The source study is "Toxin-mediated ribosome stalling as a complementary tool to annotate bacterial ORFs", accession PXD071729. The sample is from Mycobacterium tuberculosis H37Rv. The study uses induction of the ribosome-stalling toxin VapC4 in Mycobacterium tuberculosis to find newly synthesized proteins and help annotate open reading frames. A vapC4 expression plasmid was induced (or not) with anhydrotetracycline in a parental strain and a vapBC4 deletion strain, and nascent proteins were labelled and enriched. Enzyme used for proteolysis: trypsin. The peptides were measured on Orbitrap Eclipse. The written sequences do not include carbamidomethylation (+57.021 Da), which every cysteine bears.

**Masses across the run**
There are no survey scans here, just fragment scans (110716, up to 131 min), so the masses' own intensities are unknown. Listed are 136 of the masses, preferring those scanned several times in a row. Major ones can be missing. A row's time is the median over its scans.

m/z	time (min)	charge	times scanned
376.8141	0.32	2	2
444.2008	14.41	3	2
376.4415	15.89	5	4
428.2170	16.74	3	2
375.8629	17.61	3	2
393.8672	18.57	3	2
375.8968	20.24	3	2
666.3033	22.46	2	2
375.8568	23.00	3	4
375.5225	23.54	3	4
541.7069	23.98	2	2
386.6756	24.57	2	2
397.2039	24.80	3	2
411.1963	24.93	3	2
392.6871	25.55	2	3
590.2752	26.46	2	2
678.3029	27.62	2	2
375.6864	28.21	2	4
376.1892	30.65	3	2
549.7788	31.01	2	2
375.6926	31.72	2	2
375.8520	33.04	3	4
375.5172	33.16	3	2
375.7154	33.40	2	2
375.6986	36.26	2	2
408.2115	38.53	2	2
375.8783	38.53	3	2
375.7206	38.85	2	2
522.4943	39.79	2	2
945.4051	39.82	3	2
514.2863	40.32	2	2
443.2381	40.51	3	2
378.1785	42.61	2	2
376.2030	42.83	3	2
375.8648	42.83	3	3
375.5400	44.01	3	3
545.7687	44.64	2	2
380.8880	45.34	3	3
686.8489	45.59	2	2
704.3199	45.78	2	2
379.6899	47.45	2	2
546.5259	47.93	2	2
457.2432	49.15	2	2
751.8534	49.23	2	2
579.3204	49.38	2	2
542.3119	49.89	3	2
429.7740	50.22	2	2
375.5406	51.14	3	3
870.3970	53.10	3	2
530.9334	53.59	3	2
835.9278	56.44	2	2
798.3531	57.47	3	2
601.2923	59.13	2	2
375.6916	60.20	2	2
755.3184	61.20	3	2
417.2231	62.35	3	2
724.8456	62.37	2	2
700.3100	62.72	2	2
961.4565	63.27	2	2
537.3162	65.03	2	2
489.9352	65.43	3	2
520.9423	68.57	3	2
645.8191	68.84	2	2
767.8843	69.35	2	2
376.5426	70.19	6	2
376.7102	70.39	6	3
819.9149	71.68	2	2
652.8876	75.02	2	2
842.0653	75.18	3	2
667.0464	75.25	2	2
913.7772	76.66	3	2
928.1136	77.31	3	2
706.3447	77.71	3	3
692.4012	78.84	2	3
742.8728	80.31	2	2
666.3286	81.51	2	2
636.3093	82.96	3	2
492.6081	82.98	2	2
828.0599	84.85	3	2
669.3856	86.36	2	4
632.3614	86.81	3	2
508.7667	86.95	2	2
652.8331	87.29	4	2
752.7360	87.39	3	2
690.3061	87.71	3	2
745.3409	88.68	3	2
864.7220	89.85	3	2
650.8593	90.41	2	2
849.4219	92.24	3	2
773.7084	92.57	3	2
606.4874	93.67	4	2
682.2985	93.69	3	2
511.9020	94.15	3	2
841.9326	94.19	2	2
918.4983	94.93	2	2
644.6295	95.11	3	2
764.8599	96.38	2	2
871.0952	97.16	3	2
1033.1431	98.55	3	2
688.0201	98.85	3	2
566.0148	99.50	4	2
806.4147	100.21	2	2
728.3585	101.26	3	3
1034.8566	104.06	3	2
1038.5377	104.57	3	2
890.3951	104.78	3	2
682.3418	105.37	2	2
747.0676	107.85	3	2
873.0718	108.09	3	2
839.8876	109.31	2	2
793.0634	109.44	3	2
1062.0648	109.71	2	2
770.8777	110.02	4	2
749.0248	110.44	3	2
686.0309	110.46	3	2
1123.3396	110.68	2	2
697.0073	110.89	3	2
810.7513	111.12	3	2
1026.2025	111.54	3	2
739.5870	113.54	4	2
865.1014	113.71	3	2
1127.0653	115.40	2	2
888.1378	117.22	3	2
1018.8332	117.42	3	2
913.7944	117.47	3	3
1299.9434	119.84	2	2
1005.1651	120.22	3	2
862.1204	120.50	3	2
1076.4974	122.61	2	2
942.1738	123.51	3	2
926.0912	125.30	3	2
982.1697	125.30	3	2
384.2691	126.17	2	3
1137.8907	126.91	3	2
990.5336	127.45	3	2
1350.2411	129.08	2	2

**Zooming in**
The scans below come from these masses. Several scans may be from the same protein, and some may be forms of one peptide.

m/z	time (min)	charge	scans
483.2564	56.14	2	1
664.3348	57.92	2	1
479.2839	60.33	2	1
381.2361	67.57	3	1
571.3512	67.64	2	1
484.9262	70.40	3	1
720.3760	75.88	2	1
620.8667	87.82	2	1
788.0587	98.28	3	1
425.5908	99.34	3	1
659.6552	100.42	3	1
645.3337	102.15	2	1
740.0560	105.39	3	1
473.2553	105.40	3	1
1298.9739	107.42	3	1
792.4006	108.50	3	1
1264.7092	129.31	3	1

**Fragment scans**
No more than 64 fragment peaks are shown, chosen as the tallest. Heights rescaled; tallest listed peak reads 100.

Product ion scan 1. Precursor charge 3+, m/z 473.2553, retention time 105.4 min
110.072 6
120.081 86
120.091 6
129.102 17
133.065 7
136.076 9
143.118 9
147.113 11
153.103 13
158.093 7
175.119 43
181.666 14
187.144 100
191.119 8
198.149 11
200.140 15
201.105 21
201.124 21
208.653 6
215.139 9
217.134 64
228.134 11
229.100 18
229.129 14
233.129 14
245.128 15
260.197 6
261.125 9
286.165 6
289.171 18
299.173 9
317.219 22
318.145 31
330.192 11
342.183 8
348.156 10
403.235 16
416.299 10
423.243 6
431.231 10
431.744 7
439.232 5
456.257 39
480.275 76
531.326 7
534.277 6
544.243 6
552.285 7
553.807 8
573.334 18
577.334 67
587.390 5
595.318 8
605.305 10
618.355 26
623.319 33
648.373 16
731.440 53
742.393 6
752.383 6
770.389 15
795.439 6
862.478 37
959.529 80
Peak annotations: 147.11 [y1], 260.20 [y2], 317.22 [y3], 577.33 [y5], 289.17 [y5²⁺], 648.37 [y6], 795.44 [y7], 423.24 [b3], 552.29 [b4], 623.32 [b5], 770.39 [b6], 129.10 [y1-H2O], 534.28 [b4-H2O], 605.31 [b5-H2O], 752.38 [b6-H2O], 742.39 [a6], 318.15 [int. PYG], 348.16 [int. FEA], 431.23 [int. PYGL], 120.08 [imm. F], 136.08 [imm. Y]
Candidates, best first:
1) KFFEAFAPYGLK 0.99
From: Long-chain-fatty-acid--AMP ligase FadD32 (fadD32, O53580)
Apparently also in the isolation window: TLPFPMLSDIKR, charge 3, m/z 473.27; its peaks: 175.12 [y1], 215.14 [b2], 416.30 [y3], 531.33 [y4], 618.36 [y5], 731.44 [y6], 862.48 [y7], 959.53 [y8]

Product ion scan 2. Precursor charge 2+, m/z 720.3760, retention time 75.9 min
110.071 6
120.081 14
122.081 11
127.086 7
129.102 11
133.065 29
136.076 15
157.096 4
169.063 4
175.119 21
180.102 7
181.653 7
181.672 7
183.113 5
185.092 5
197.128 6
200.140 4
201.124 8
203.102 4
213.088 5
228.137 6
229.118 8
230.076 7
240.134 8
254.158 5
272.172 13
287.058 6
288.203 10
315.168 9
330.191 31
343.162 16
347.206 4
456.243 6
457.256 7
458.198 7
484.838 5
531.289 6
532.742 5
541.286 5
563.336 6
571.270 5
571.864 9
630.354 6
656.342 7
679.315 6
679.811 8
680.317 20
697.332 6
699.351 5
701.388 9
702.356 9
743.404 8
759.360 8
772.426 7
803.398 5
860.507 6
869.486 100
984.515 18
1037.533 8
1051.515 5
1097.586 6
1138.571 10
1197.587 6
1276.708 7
Peak annotations: 175.12 [y1], 288.20 [y2], 531.29 [y4], 630.35 [y5], 701.39 [y6], 772.43 [y7], 869.49 [y8], 984.52 [y9], 1097.59 [y10], 228.14 [b3], 343.16 [b4], 456.24 [b5], 571.27 [b6], 200.14 [a3], 315.17 [a4], 230.08 [int. GGD], 240.13 [int. PAA]
Candidates, best first:
1) LGGDLDPAAVNEIR 0.99
From: Alpha-ketoglutarate-dependent sulfate ester dioxygenase (Rv3406, P9WKZ1)

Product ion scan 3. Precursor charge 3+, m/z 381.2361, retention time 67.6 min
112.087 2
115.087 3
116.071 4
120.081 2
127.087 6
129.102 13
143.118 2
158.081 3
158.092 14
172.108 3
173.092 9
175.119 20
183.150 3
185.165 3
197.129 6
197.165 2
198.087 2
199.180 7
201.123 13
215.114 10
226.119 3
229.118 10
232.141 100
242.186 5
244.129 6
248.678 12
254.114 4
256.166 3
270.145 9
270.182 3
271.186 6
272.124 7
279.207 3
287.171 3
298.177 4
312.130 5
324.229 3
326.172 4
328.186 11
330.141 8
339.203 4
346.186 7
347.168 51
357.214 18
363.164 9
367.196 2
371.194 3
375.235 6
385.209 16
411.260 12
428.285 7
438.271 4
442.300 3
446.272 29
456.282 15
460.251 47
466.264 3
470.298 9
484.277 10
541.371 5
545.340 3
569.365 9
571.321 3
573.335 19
Peak annotations: 175.12 [y1], 232.14 [y2], 347.17 [y3], 460.25 [y4], 573.34 [y5], 287.17 [y5²⁺], 242.19 [b2], 357.21 [b3], 470.30 [b4], 569.37 [b5], 158.09 [y1-NH3], 215.11 [y2-NH3], 330.14 [y3-NH3], 339.20 [b3-H2O], 442.30 [a4], 541.37 [a5], 375.24 [precursor-H2O³⁺], 201.12 [int. DL-CO], 229.12 [int. DL], 244.13 [int. KD], 328.19 [int. DLV], 456.28 [int. KDLV], 112.09 [imm. R-NH3]
Candidates, best first:
1) IKDLVIIDGR 0.99
From: Long-chain-fatty-acid--AMP ligase FadD32 (fadD32, O53580)

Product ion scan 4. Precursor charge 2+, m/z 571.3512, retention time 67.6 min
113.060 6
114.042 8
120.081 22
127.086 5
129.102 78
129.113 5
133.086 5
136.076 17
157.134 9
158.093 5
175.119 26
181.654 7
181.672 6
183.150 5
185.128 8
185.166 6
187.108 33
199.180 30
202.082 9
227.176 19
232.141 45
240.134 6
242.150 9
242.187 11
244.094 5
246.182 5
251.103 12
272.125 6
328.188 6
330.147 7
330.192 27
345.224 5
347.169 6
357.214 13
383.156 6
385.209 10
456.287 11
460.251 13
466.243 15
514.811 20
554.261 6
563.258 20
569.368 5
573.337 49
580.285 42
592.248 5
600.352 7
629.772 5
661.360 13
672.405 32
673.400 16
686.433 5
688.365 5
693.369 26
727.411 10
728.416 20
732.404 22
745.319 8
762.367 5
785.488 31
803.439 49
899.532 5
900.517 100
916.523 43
The same neutral mass as scan 3, at another charge and at about the same time. Shared peaks include that scan's b2, b3, b5, y1, y2, y3, y4 and y5.
Peak annotations: 175.12 [y1], 232.14 [y2], 347.17 [y3], 460.25 [y4], 573.34 [y5], 672.41 [y6], 785.49 [y7], 900.52 [y8], 514.81 [y9²⁺], 242.19 [b2], 357.21 [b3], 569.37 [b5], 158.09 [y1-NH3], 328.19 [int. DLV], 129.11 [imm. R]
Candidates, best first:
1) IKDLVIIDGR 0.99
From: Long-chain-fatty-acid--AMP ligase FadD32 (fadD32, O53580)

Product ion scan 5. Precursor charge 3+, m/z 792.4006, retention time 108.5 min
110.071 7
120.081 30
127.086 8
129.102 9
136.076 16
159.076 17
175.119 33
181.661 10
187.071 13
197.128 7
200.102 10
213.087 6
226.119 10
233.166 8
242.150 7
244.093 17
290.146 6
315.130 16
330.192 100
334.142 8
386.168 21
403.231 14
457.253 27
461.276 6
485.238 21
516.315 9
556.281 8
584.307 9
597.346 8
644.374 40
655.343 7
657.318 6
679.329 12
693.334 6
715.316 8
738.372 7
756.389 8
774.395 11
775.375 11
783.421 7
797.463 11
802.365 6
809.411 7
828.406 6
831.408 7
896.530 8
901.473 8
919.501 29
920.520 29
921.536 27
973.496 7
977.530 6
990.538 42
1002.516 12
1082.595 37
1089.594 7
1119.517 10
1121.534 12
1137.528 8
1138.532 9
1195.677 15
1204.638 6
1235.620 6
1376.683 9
Peak annotations: 175.12 [y1], 290.15 [y2], 403.23 [y3], 516.32 [y4], 644.37 [y6], 919.50 [y8], 990.54 [y9], 1204.64 [y11], 1376.68 [y13], 187.07 [b2], 244.09 [b3], 315.13 [b4], 386.17 [b5], 485.24 [b6], 584.31 [b7], 655.34 [b8], 756.39 [b9], 809.41 [b10-H2O], 159.08 [a2], 200.10 [int. AQ], 242.15 [int. AAV], 120.08 [imm. F]
Candidates, best first:
1) DAGAAVVATATAGDDVAQFGAILDR 0.99
From: Molybdopterin molybdenumtransferase 2 (moaE2, P9WJQ5)
Apparently also in the isolation window: QSGTPSSYEMLIGEVSLHTALR, charge 3, m/z 792.73; its peaks: 597.35 [y5], 797.46 [y7], 896.53 [y8], 1082.60 [y10], 1195.68 [y11]

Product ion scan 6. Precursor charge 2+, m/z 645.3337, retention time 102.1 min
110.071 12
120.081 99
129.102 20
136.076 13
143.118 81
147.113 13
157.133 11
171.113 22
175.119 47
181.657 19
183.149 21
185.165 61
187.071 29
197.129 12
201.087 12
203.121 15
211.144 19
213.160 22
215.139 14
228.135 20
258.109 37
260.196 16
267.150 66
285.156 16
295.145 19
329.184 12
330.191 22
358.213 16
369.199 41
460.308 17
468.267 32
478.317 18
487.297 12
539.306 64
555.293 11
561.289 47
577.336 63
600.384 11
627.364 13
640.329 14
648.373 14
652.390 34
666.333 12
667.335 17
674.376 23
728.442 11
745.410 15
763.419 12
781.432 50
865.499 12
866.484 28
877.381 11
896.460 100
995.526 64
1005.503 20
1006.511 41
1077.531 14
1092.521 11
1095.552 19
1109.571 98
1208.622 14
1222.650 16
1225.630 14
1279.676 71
Compared with scan 1, the neutral mass is about 128.09 Da lighter. Shared peaks include that scan's y1, y2, y5 and y6. Shifted by that mass: that scan's b3 to 295.15 (b2 here).
Peak annotations: 147.11 [y1], 260.20 [y2], 577.34 [y5], 648.37 [y6], 866.48 [y8], 995.53 [y9], 295.15 [b2], 129.10 [y1-H2O], 267.15 [a2], 120.08 [imm. F], 136.08 [imm. Y]
Candidates, best first:
1) FFEAFAPYGLK 0.99
From: Long-chain-fatty-acid--AMP ligase FadD32 (fadD32, O53580)

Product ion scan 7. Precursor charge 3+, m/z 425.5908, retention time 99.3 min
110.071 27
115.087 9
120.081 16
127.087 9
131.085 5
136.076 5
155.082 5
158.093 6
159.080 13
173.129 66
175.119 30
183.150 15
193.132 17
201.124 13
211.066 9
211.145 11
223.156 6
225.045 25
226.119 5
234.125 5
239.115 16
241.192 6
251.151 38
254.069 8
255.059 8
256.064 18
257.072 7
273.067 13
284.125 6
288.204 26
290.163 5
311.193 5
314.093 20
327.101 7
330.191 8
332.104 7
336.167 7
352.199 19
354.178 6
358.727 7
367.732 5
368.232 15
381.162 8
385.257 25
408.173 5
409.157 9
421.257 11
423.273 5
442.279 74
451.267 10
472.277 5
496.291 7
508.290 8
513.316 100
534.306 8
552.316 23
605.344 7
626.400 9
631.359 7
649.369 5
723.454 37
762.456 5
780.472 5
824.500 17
Peak annotations: 175.12 [y1], 288.20 [y2], 385.26 [y3], 193.13 [y3²⁺], 442.28 [y4], 513.32 [y5], 626.40 [y6], 723.45 [y7], 824.50 [y8], 201.12 [b2], 451.27 [b4], 552.32 [b5], 649.37 [b6], 762.46 [b7], 158.09 [y1-NH3], 368.23 [y3-NH3], 496.29 [y5-NH3], 472.28 [y9-H2O²⁺], 534.31 [b5-H2O], 631.36 [b6-H2O], 173.13 [a2], 423.27 [a4], 127.09 [int. GP-CO], 155.08 [int. GP], 183.15 [int. PL-CO], 211.15 [int. PL], 223.16 [int. LH-CO], 226.12 [int. AGP], 239.12 [int. HT], 251.15 [int. LH], 336.17 [int. HTP], 352.20 [int. LHT], 110.07 [imm. H]
Candidates, best first:
1) SLLHTPLAGPLR 0.99
From: Conserved protein (Rv0580c, O53777)

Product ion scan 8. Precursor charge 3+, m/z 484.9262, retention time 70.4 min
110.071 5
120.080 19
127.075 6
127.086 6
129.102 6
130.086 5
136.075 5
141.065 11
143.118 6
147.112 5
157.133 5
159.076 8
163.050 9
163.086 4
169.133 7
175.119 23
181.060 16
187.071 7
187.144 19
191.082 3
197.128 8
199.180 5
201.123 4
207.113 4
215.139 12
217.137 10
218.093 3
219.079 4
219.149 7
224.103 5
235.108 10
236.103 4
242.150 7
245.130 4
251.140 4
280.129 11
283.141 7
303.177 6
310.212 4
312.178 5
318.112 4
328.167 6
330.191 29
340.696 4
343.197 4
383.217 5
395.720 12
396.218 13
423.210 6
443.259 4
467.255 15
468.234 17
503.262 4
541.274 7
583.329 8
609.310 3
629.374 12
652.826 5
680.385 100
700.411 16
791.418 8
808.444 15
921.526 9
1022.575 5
Peak annotations: 175.12 [y1], 312.18 [y2], 383.22 [y3], 583.33 [y5], 680.39 [y6], 340.70 [y6²⁺], 808.44 [y7], 921.53 [y8], 1022.58 [y9], 187.07 [b2], 318.11 [b3], 791.42 [y7-NH3], 395.72 [y7-H2O²⁺], 159.08 [a2], 343.20 [int. TLQ], 110.07 [imm. H], 396.22 [y7-H2O²⁺ M+1]
Candidates, best first:
1) ADMLTLQPVTAHR 0.99
From: Molybdopterin molybdenumtransferase 2 (moaE2, P9WJQ5)

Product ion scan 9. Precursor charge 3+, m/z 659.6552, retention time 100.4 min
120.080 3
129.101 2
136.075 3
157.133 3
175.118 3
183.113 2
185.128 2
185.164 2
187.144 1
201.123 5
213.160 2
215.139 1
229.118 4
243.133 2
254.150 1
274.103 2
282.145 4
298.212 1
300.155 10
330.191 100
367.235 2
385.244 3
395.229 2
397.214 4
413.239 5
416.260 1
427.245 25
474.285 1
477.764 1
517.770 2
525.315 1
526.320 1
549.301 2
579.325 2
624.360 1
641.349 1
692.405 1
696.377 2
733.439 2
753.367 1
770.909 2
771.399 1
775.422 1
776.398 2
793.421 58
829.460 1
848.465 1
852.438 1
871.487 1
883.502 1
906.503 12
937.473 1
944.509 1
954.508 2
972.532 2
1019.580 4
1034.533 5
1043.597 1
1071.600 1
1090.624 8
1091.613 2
Peak annotations: 175.12 [y1], 416.26 [y4], 579.33 [y5], 692.41 [y6], 829.46 [y7], 944.51 [y8], 770.91 [y13²⁺], 852.44 [y14²⁺], 274.10 [b3], 120.08 [imm. F], 136.08 [imm. Y]
Candidates, best first:
1) TGDYGTYFKDHLYIAGR 0.90
From: Long-chain-fatty-acid--AMP ligase FadD32 (fadD32, O53580)
Apparently also in the isolation window: EVALLPFTSSVR, charge 2, m/z 659.87; its peaks: 229.12 [b2], 300.16 [b3], 413.24 [b4], 526.32 [b5], 549.30 [y5], 793.42 [y7], 871.49 [b8], 906.50 [y8], 1019.58 [y9], 1090.62 [y10]

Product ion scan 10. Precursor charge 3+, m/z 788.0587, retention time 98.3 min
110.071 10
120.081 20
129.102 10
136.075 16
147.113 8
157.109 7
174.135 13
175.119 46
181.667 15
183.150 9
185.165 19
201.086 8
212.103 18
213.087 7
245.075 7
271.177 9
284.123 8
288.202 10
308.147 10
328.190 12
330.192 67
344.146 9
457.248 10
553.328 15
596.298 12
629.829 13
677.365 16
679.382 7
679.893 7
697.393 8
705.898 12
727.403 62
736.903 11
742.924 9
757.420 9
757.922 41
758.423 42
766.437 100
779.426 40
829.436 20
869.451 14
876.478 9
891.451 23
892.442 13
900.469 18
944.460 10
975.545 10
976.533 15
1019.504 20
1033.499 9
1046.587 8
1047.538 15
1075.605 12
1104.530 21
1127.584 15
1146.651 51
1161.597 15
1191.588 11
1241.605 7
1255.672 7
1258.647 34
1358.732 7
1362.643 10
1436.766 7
Peak annotations: 175.12 [y1], 553.33 [y5], 829.44 [y7], 900.47 [y8], 1047.54 [y9], 1161.60 [y10], 1258.65 [y11], 629.83 [y11²⁺], 1033.50 [b11], 1104.53 [b12], 157.11 [y1-H2O], 1241.61 [y11-NH3], 944.46 [b10-H2O], 284.12 [int. PGE], 110.07 [imm. H], 120.08 [imm. F]
Candidates, best first:
1) KPGETGGTFSAAPNFAFEHAAVR 0.90
From: Long-chain-fatty-acid--AMP ligase FadD32 (fadD32, O53580)

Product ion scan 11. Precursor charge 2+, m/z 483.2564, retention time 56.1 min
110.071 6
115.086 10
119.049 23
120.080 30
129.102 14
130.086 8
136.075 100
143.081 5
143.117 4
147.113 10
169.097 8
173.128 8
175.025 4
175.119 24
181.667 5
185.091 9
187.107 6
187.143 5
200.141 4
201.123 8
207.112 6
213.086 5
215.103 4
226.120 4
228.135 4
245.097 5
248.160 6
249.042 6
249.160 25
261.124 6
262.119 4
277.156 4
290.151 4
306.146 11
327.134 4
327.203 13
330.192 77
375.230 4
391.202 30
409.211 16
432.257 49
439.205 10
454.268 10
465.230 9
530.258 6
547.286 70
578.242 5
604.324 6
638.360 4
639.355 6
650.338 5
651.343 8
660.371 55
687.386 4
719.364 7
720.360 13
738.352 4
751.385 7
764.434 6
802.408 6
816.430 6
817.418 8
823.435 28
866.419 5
Peak annotations: 175.12 [y1], 375.23 [y3], 432.26 [y4], 547.29 [y5], 660.37 [y6], 823.44 [y7], 143.08 [b2], 306.15 [b3], 530.26 [y5-NH3], 115.09 [a2], 173.13 [int. SL-CO], 201.12 [int. SL], 249.16 [int. YL-CO], 277.16 [int. YL], 136.08 [imm. Y]
Candidates, best first:
1) AAYLDGSLR 0.99
From: Long-chain-fatty-acid--AMP ligase FadD32 (fadD32, O53580)

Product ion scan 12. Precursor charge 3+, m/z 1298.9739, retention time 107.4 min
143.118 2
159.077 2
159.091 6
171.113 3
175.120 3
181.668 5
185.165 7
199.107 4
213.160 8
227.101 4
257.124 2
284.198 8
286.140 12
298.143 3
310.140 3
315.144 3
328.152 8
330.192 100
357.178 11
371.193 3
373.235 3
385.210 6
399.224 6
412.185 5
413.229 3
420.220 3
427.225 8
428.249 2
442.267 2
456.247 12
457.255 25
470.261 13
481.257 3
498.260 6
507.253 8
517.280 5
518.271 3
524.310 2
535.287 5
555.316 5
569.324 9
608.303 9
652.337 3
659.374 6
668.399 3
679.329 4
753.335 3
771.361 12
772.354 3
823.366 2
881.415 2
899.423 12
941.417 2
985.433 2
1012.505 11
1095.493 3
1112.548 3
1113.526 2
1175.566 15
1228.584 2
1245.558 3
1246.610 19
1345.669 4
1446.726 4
Peak annotations: 175.12 [y1], 420.22 [y4], 507.25 [y5], 608.30 [y6], 771.36 [y7], 899.42 [y8], 1012.51 [y9], 1175.57 [y10], 1246.61 [y11], 1345.67 [y12], 1446.73 [y13], 213.16 [b2], 284.20 [b3], 569.32 [b6], 668.40 [b7], 881.42 [y8-H2O], 1228.58 [y11-H2O], 1113.53 [y20-H2O²⁺], 185.17 [a2], 286.14 [int. AVD], 310.14 [int. PTE-H2O], 328.15 [int. PTE], 357.18 [int. AVDA], 371.19 [int. EVAA], 385.21 [int. VDAV], 399.22 [int. IAVD], 412.19 [int. PEAN], 498.26 [int. PTEVA], 159.09 [imm. W]
Candidates, best first:
1) VIAVDAVPTEVAATWQQPEANEETVAYLQYTSGSTR 0.90
From: Long-chain-fatty-acid--AMP ligase FadD32 (fadD32, O53580)

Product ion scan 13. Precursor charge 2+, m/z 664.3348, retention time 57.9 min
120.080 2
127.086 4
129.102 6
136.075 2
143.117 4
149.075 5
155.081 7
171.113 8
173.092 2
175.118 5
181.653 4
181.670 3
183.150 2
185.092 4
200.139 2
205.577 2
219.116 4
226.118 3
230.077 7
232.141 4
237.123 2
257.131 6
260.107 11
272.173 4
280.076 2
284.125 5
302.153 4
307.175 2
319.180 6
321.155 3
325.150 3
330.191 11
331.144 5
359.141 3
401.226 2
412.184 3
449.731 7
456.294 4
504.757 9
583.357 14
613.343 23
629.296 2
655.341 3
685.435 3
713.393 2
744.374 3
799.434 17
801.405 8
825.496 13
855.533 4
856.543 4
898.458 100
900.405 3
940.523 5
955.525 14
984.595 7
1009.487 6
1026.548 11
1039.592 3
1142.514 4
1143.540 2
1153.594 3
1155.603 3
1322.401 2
Peak annotations: 175.12 [y1], 232.14 [y2], 613.34 [y6], 307.18 [y6²⁺], 744.37 [y7], 801.41 [y8], 898.46 [y9], 449.73 [y9²⁺], 171.11 [b2], 302.15 [b3], 1009.49 [y10-NH3], 143.12 [a2], 127.09 [int. PG-CO], 155.08 [int. PG], 226.12 [int. QP], 260.11 [int. MQ], 331.14 [int. AMQ]
Candidates, best first:
1) VAMQPGMPQGVGR 0.99
From: Molybdopterin molybdenumtransferase 2 (moaE2, P9WJQ5)

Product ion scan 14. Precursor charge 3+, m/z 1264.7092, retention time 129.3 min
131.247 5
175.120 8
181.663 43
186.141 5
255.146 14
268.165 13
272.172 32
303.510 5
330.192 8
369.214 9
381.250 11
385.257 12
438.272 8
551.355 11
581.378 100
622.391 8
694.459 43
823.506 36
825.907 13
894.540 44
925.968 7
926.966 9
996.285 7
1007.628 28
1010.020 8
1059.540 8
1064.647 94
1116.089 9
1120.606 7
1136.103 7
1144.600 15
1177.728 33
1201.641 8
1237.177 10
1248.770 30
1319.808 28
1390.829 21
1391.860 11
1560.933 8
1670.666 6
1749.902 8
Peak annotations: 175.12 [y1], 272.17 [y2], 385.26 [y3], 581.38 [y5], 694.46 [y6], 823.51 [y7], 894.54 [y8], 1007.63 [y9], 1064.65 [y10], 1177.73 [y11], 1248.77 [y12], 1319.81 [y13], 1390.83 [y14], 1560.93 [y16], 825.91 [b17²⁺], 925.97 [b19²⁺], 1010.02 [b21²⁺], 1059.54 [b22²⁺], 1116.09 [b23²⁺], 1144.60 [b24²⁺], 255.15 [y2-NH3], 268.17 [int. PAV], 369.21 [int. VTPA], 381.25 [int. PAVL], 438.27 [int. PAVLG], 551.36 [int. PAVLGL]
Candidates, best first:
1) SGEDVAAGTTVLHNGQIVTPAVLGLAAALGLAELPVLPR via the M+1 peak 0.99
From: Molybdopterin molybdenumtransferase 2 (moaE2, P9WJQ5)

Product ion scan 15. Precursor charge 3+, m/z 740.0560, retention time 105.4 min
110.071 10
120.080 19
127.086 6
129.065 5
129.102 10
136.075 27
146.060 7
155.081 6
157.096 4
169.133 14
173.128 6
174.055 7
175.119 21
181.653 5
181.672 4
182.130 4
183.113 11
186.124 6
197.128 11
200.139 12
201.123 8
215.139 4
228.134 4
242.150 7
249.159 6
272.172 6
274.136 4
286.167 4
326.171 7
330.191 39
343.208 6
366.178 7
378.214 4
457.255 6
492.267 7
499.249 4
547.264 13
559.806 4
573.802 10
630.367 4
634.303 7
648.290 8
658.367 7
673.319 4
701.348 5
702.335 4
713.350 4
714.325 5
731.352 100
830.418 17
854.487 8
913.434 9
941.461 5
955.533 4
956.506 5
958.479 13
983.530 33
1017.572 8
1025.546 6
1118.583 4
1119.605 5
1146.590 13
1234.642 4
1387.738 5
Peak annotations: -
Candidates, best first: not identified
Several fragments fit a peptide of similar m/z: FSRPGLPVEYLQVPSPSMGR, charge 3, m/z 739.72; its peaks: 175.12 [y1], 547.26 [y5], 658.37 [b6], 731.35 [y7], 830.42 [y8], 854.49 [b8], 958.48 [y9], 983.53 [b9], 1146.59 [b10], 1387.74 [b12]

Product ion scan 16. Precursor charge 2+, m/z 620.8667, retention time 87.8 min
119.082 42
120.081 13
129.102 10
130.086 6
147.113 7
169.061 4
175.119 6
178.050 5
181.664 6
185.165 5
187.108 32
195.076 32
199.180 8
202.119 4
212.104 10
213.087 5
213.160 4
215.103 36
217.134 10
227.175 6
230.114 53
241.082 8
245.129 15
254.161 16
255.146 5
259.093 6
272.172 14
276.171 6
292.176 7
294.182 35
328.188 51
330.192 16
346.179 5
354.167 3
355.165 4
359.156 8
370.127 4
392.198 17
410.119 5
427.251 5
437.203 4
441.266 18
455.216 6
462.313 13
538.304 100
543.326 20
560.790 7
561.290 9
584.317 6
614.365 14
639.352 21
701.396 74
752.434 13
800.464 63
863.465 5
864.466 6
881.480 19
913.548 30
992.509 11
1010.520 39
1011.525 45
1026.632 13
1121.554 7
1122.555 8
Peak annotations: 175.12 [y1], 272.17 [y2], 543.33 [y5], 614.37 [y6], 701.40 [y7], 800.46 [y8], 913.55 [y9], 1026.63 [y10], 215.10 [b2], 328.19 [b3], 254.16 [y2-H2O], 255.15 [y2-NH3], 187.11 [a2], 212.10 [int. AGT-H2O], 230.11 [int. AGT]
Candidates, best first:
1) DVLLVSAGTIPR 0.99
From: Long-chain-fatty-acid--AMP ligase FadD32 (fadD32, O53580)

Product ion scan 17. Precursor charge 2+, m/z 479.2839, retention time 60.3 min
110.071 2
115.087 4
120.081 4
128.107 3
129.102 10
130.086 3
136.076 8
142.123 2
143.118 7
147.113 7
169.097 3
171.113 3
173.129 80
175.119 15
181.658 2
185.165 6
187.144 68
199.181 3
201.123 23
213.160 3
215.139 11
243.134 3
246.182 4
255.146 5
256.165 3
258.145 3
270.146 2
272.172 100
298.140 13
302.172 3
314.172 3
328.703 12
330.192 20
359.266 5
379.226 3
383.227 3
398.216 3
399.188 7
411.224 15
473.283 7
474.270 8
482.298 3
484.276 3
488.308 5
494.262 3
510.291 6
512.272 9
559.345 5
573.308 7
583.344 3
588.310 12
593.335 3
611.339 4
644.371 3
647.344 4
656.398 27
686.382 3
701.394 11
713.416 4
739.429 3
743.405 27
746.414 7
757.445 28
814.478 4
Peak annotations: 147.11 [y1], 246.18 [y2], 359.27 [y3], 488.31 [y4], 559.35 [y5], 656.40 [y6], 328.70 [y6²⁺], 757.45 [y7], 379.23 [y7²⁺], 201.12 [b2], 302.17 [b3], 129.10 [y1-H2O], 130.09 [y1-NH3], 739.43 [y7-H2O], 173.13 [a2], 270.15 [int. TPA], 298.14 [int. PAE], 314.17 [int. AEL], 399.19 [int. TPAE], 411.22 [int. PAEL], 510.29 [int. PAELV]
Candidates, best first:
1) TVTPAELVK 0.99
From: Uncharacterized oxidoreductase Rv0769 (Rv0769, P9WGQ9)
Apparently also in the isolation window: AALLDQVAR, charge 2, m/z 478.78; its peaks: 175.12 [y1], 256.17 [b3], 473.28 [y4], 484.28 [b5], 588.31 [y5], 701.39 [y6], 814.48 [y7]

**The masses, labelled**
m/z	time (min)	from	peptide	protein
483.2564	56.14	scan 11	AAYLDGSLR	fadD32
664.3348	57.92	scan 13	VAMQPGMPQGVGR	moaE2
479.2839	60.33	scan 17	TVTPAELVK	Rv0769
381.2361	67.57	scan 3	IKDLVIIDGR	fadD32
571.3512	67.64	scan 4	IKDLVIIDGR	fadD32
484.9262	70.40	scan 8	ADMLTLQPVTAHR	moaE2
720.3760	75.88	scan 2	LGGDLDPAAVNEIR	Rv3406
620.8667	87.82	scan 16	DVLLVSAGTIPR	fadD32
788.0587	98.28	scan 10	KPGETGGTFSAAPNFAFEHAAVR	fadD32
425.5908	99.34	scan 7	SLLHTPLAGPLR	Conserved protein (O53777)
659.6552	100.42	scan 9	TGDYGTYFKDHLYIAGR	fadD32
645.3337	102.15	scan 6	FFEAFAPYGLK	fadD32
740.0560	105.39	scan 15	unknown	-
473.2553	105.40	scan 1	KFFEAFAPYGLK	fadD32
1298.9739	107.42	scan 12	VIAVDAVPTEVAATWQQPEANEETVAYLQYTSGSTR	fadD32
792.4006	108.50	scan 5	DAGAAVVATATAGDDVAQFGAILDR	moaE2
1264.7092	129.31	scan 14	SGEDVAAGTTVLHNGQIVTPAVLGLAAALGLAELPVLPR via the M+1 peak	moaE2

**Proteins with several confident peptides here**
- Scans 1, 3, 4, 6, 9, 10, 11, 12 and 16: 8 peptides of Long-chain-fatty-acid--AMP ligase FadD32 (fadD32, O53580). These scans cover residues 164-199, 277-299, 331-342, 474-500, 592-603 and 616-624 of its 637 residues.
- Scans 5, 8, 13 and 14: 4 peptides of Molybdopterin molybdenumtransferase 2 (moaE2, P9WJQ5). These scans cover residues 83-95, 137-175, 213-237 and 280-292 of its 405 residues.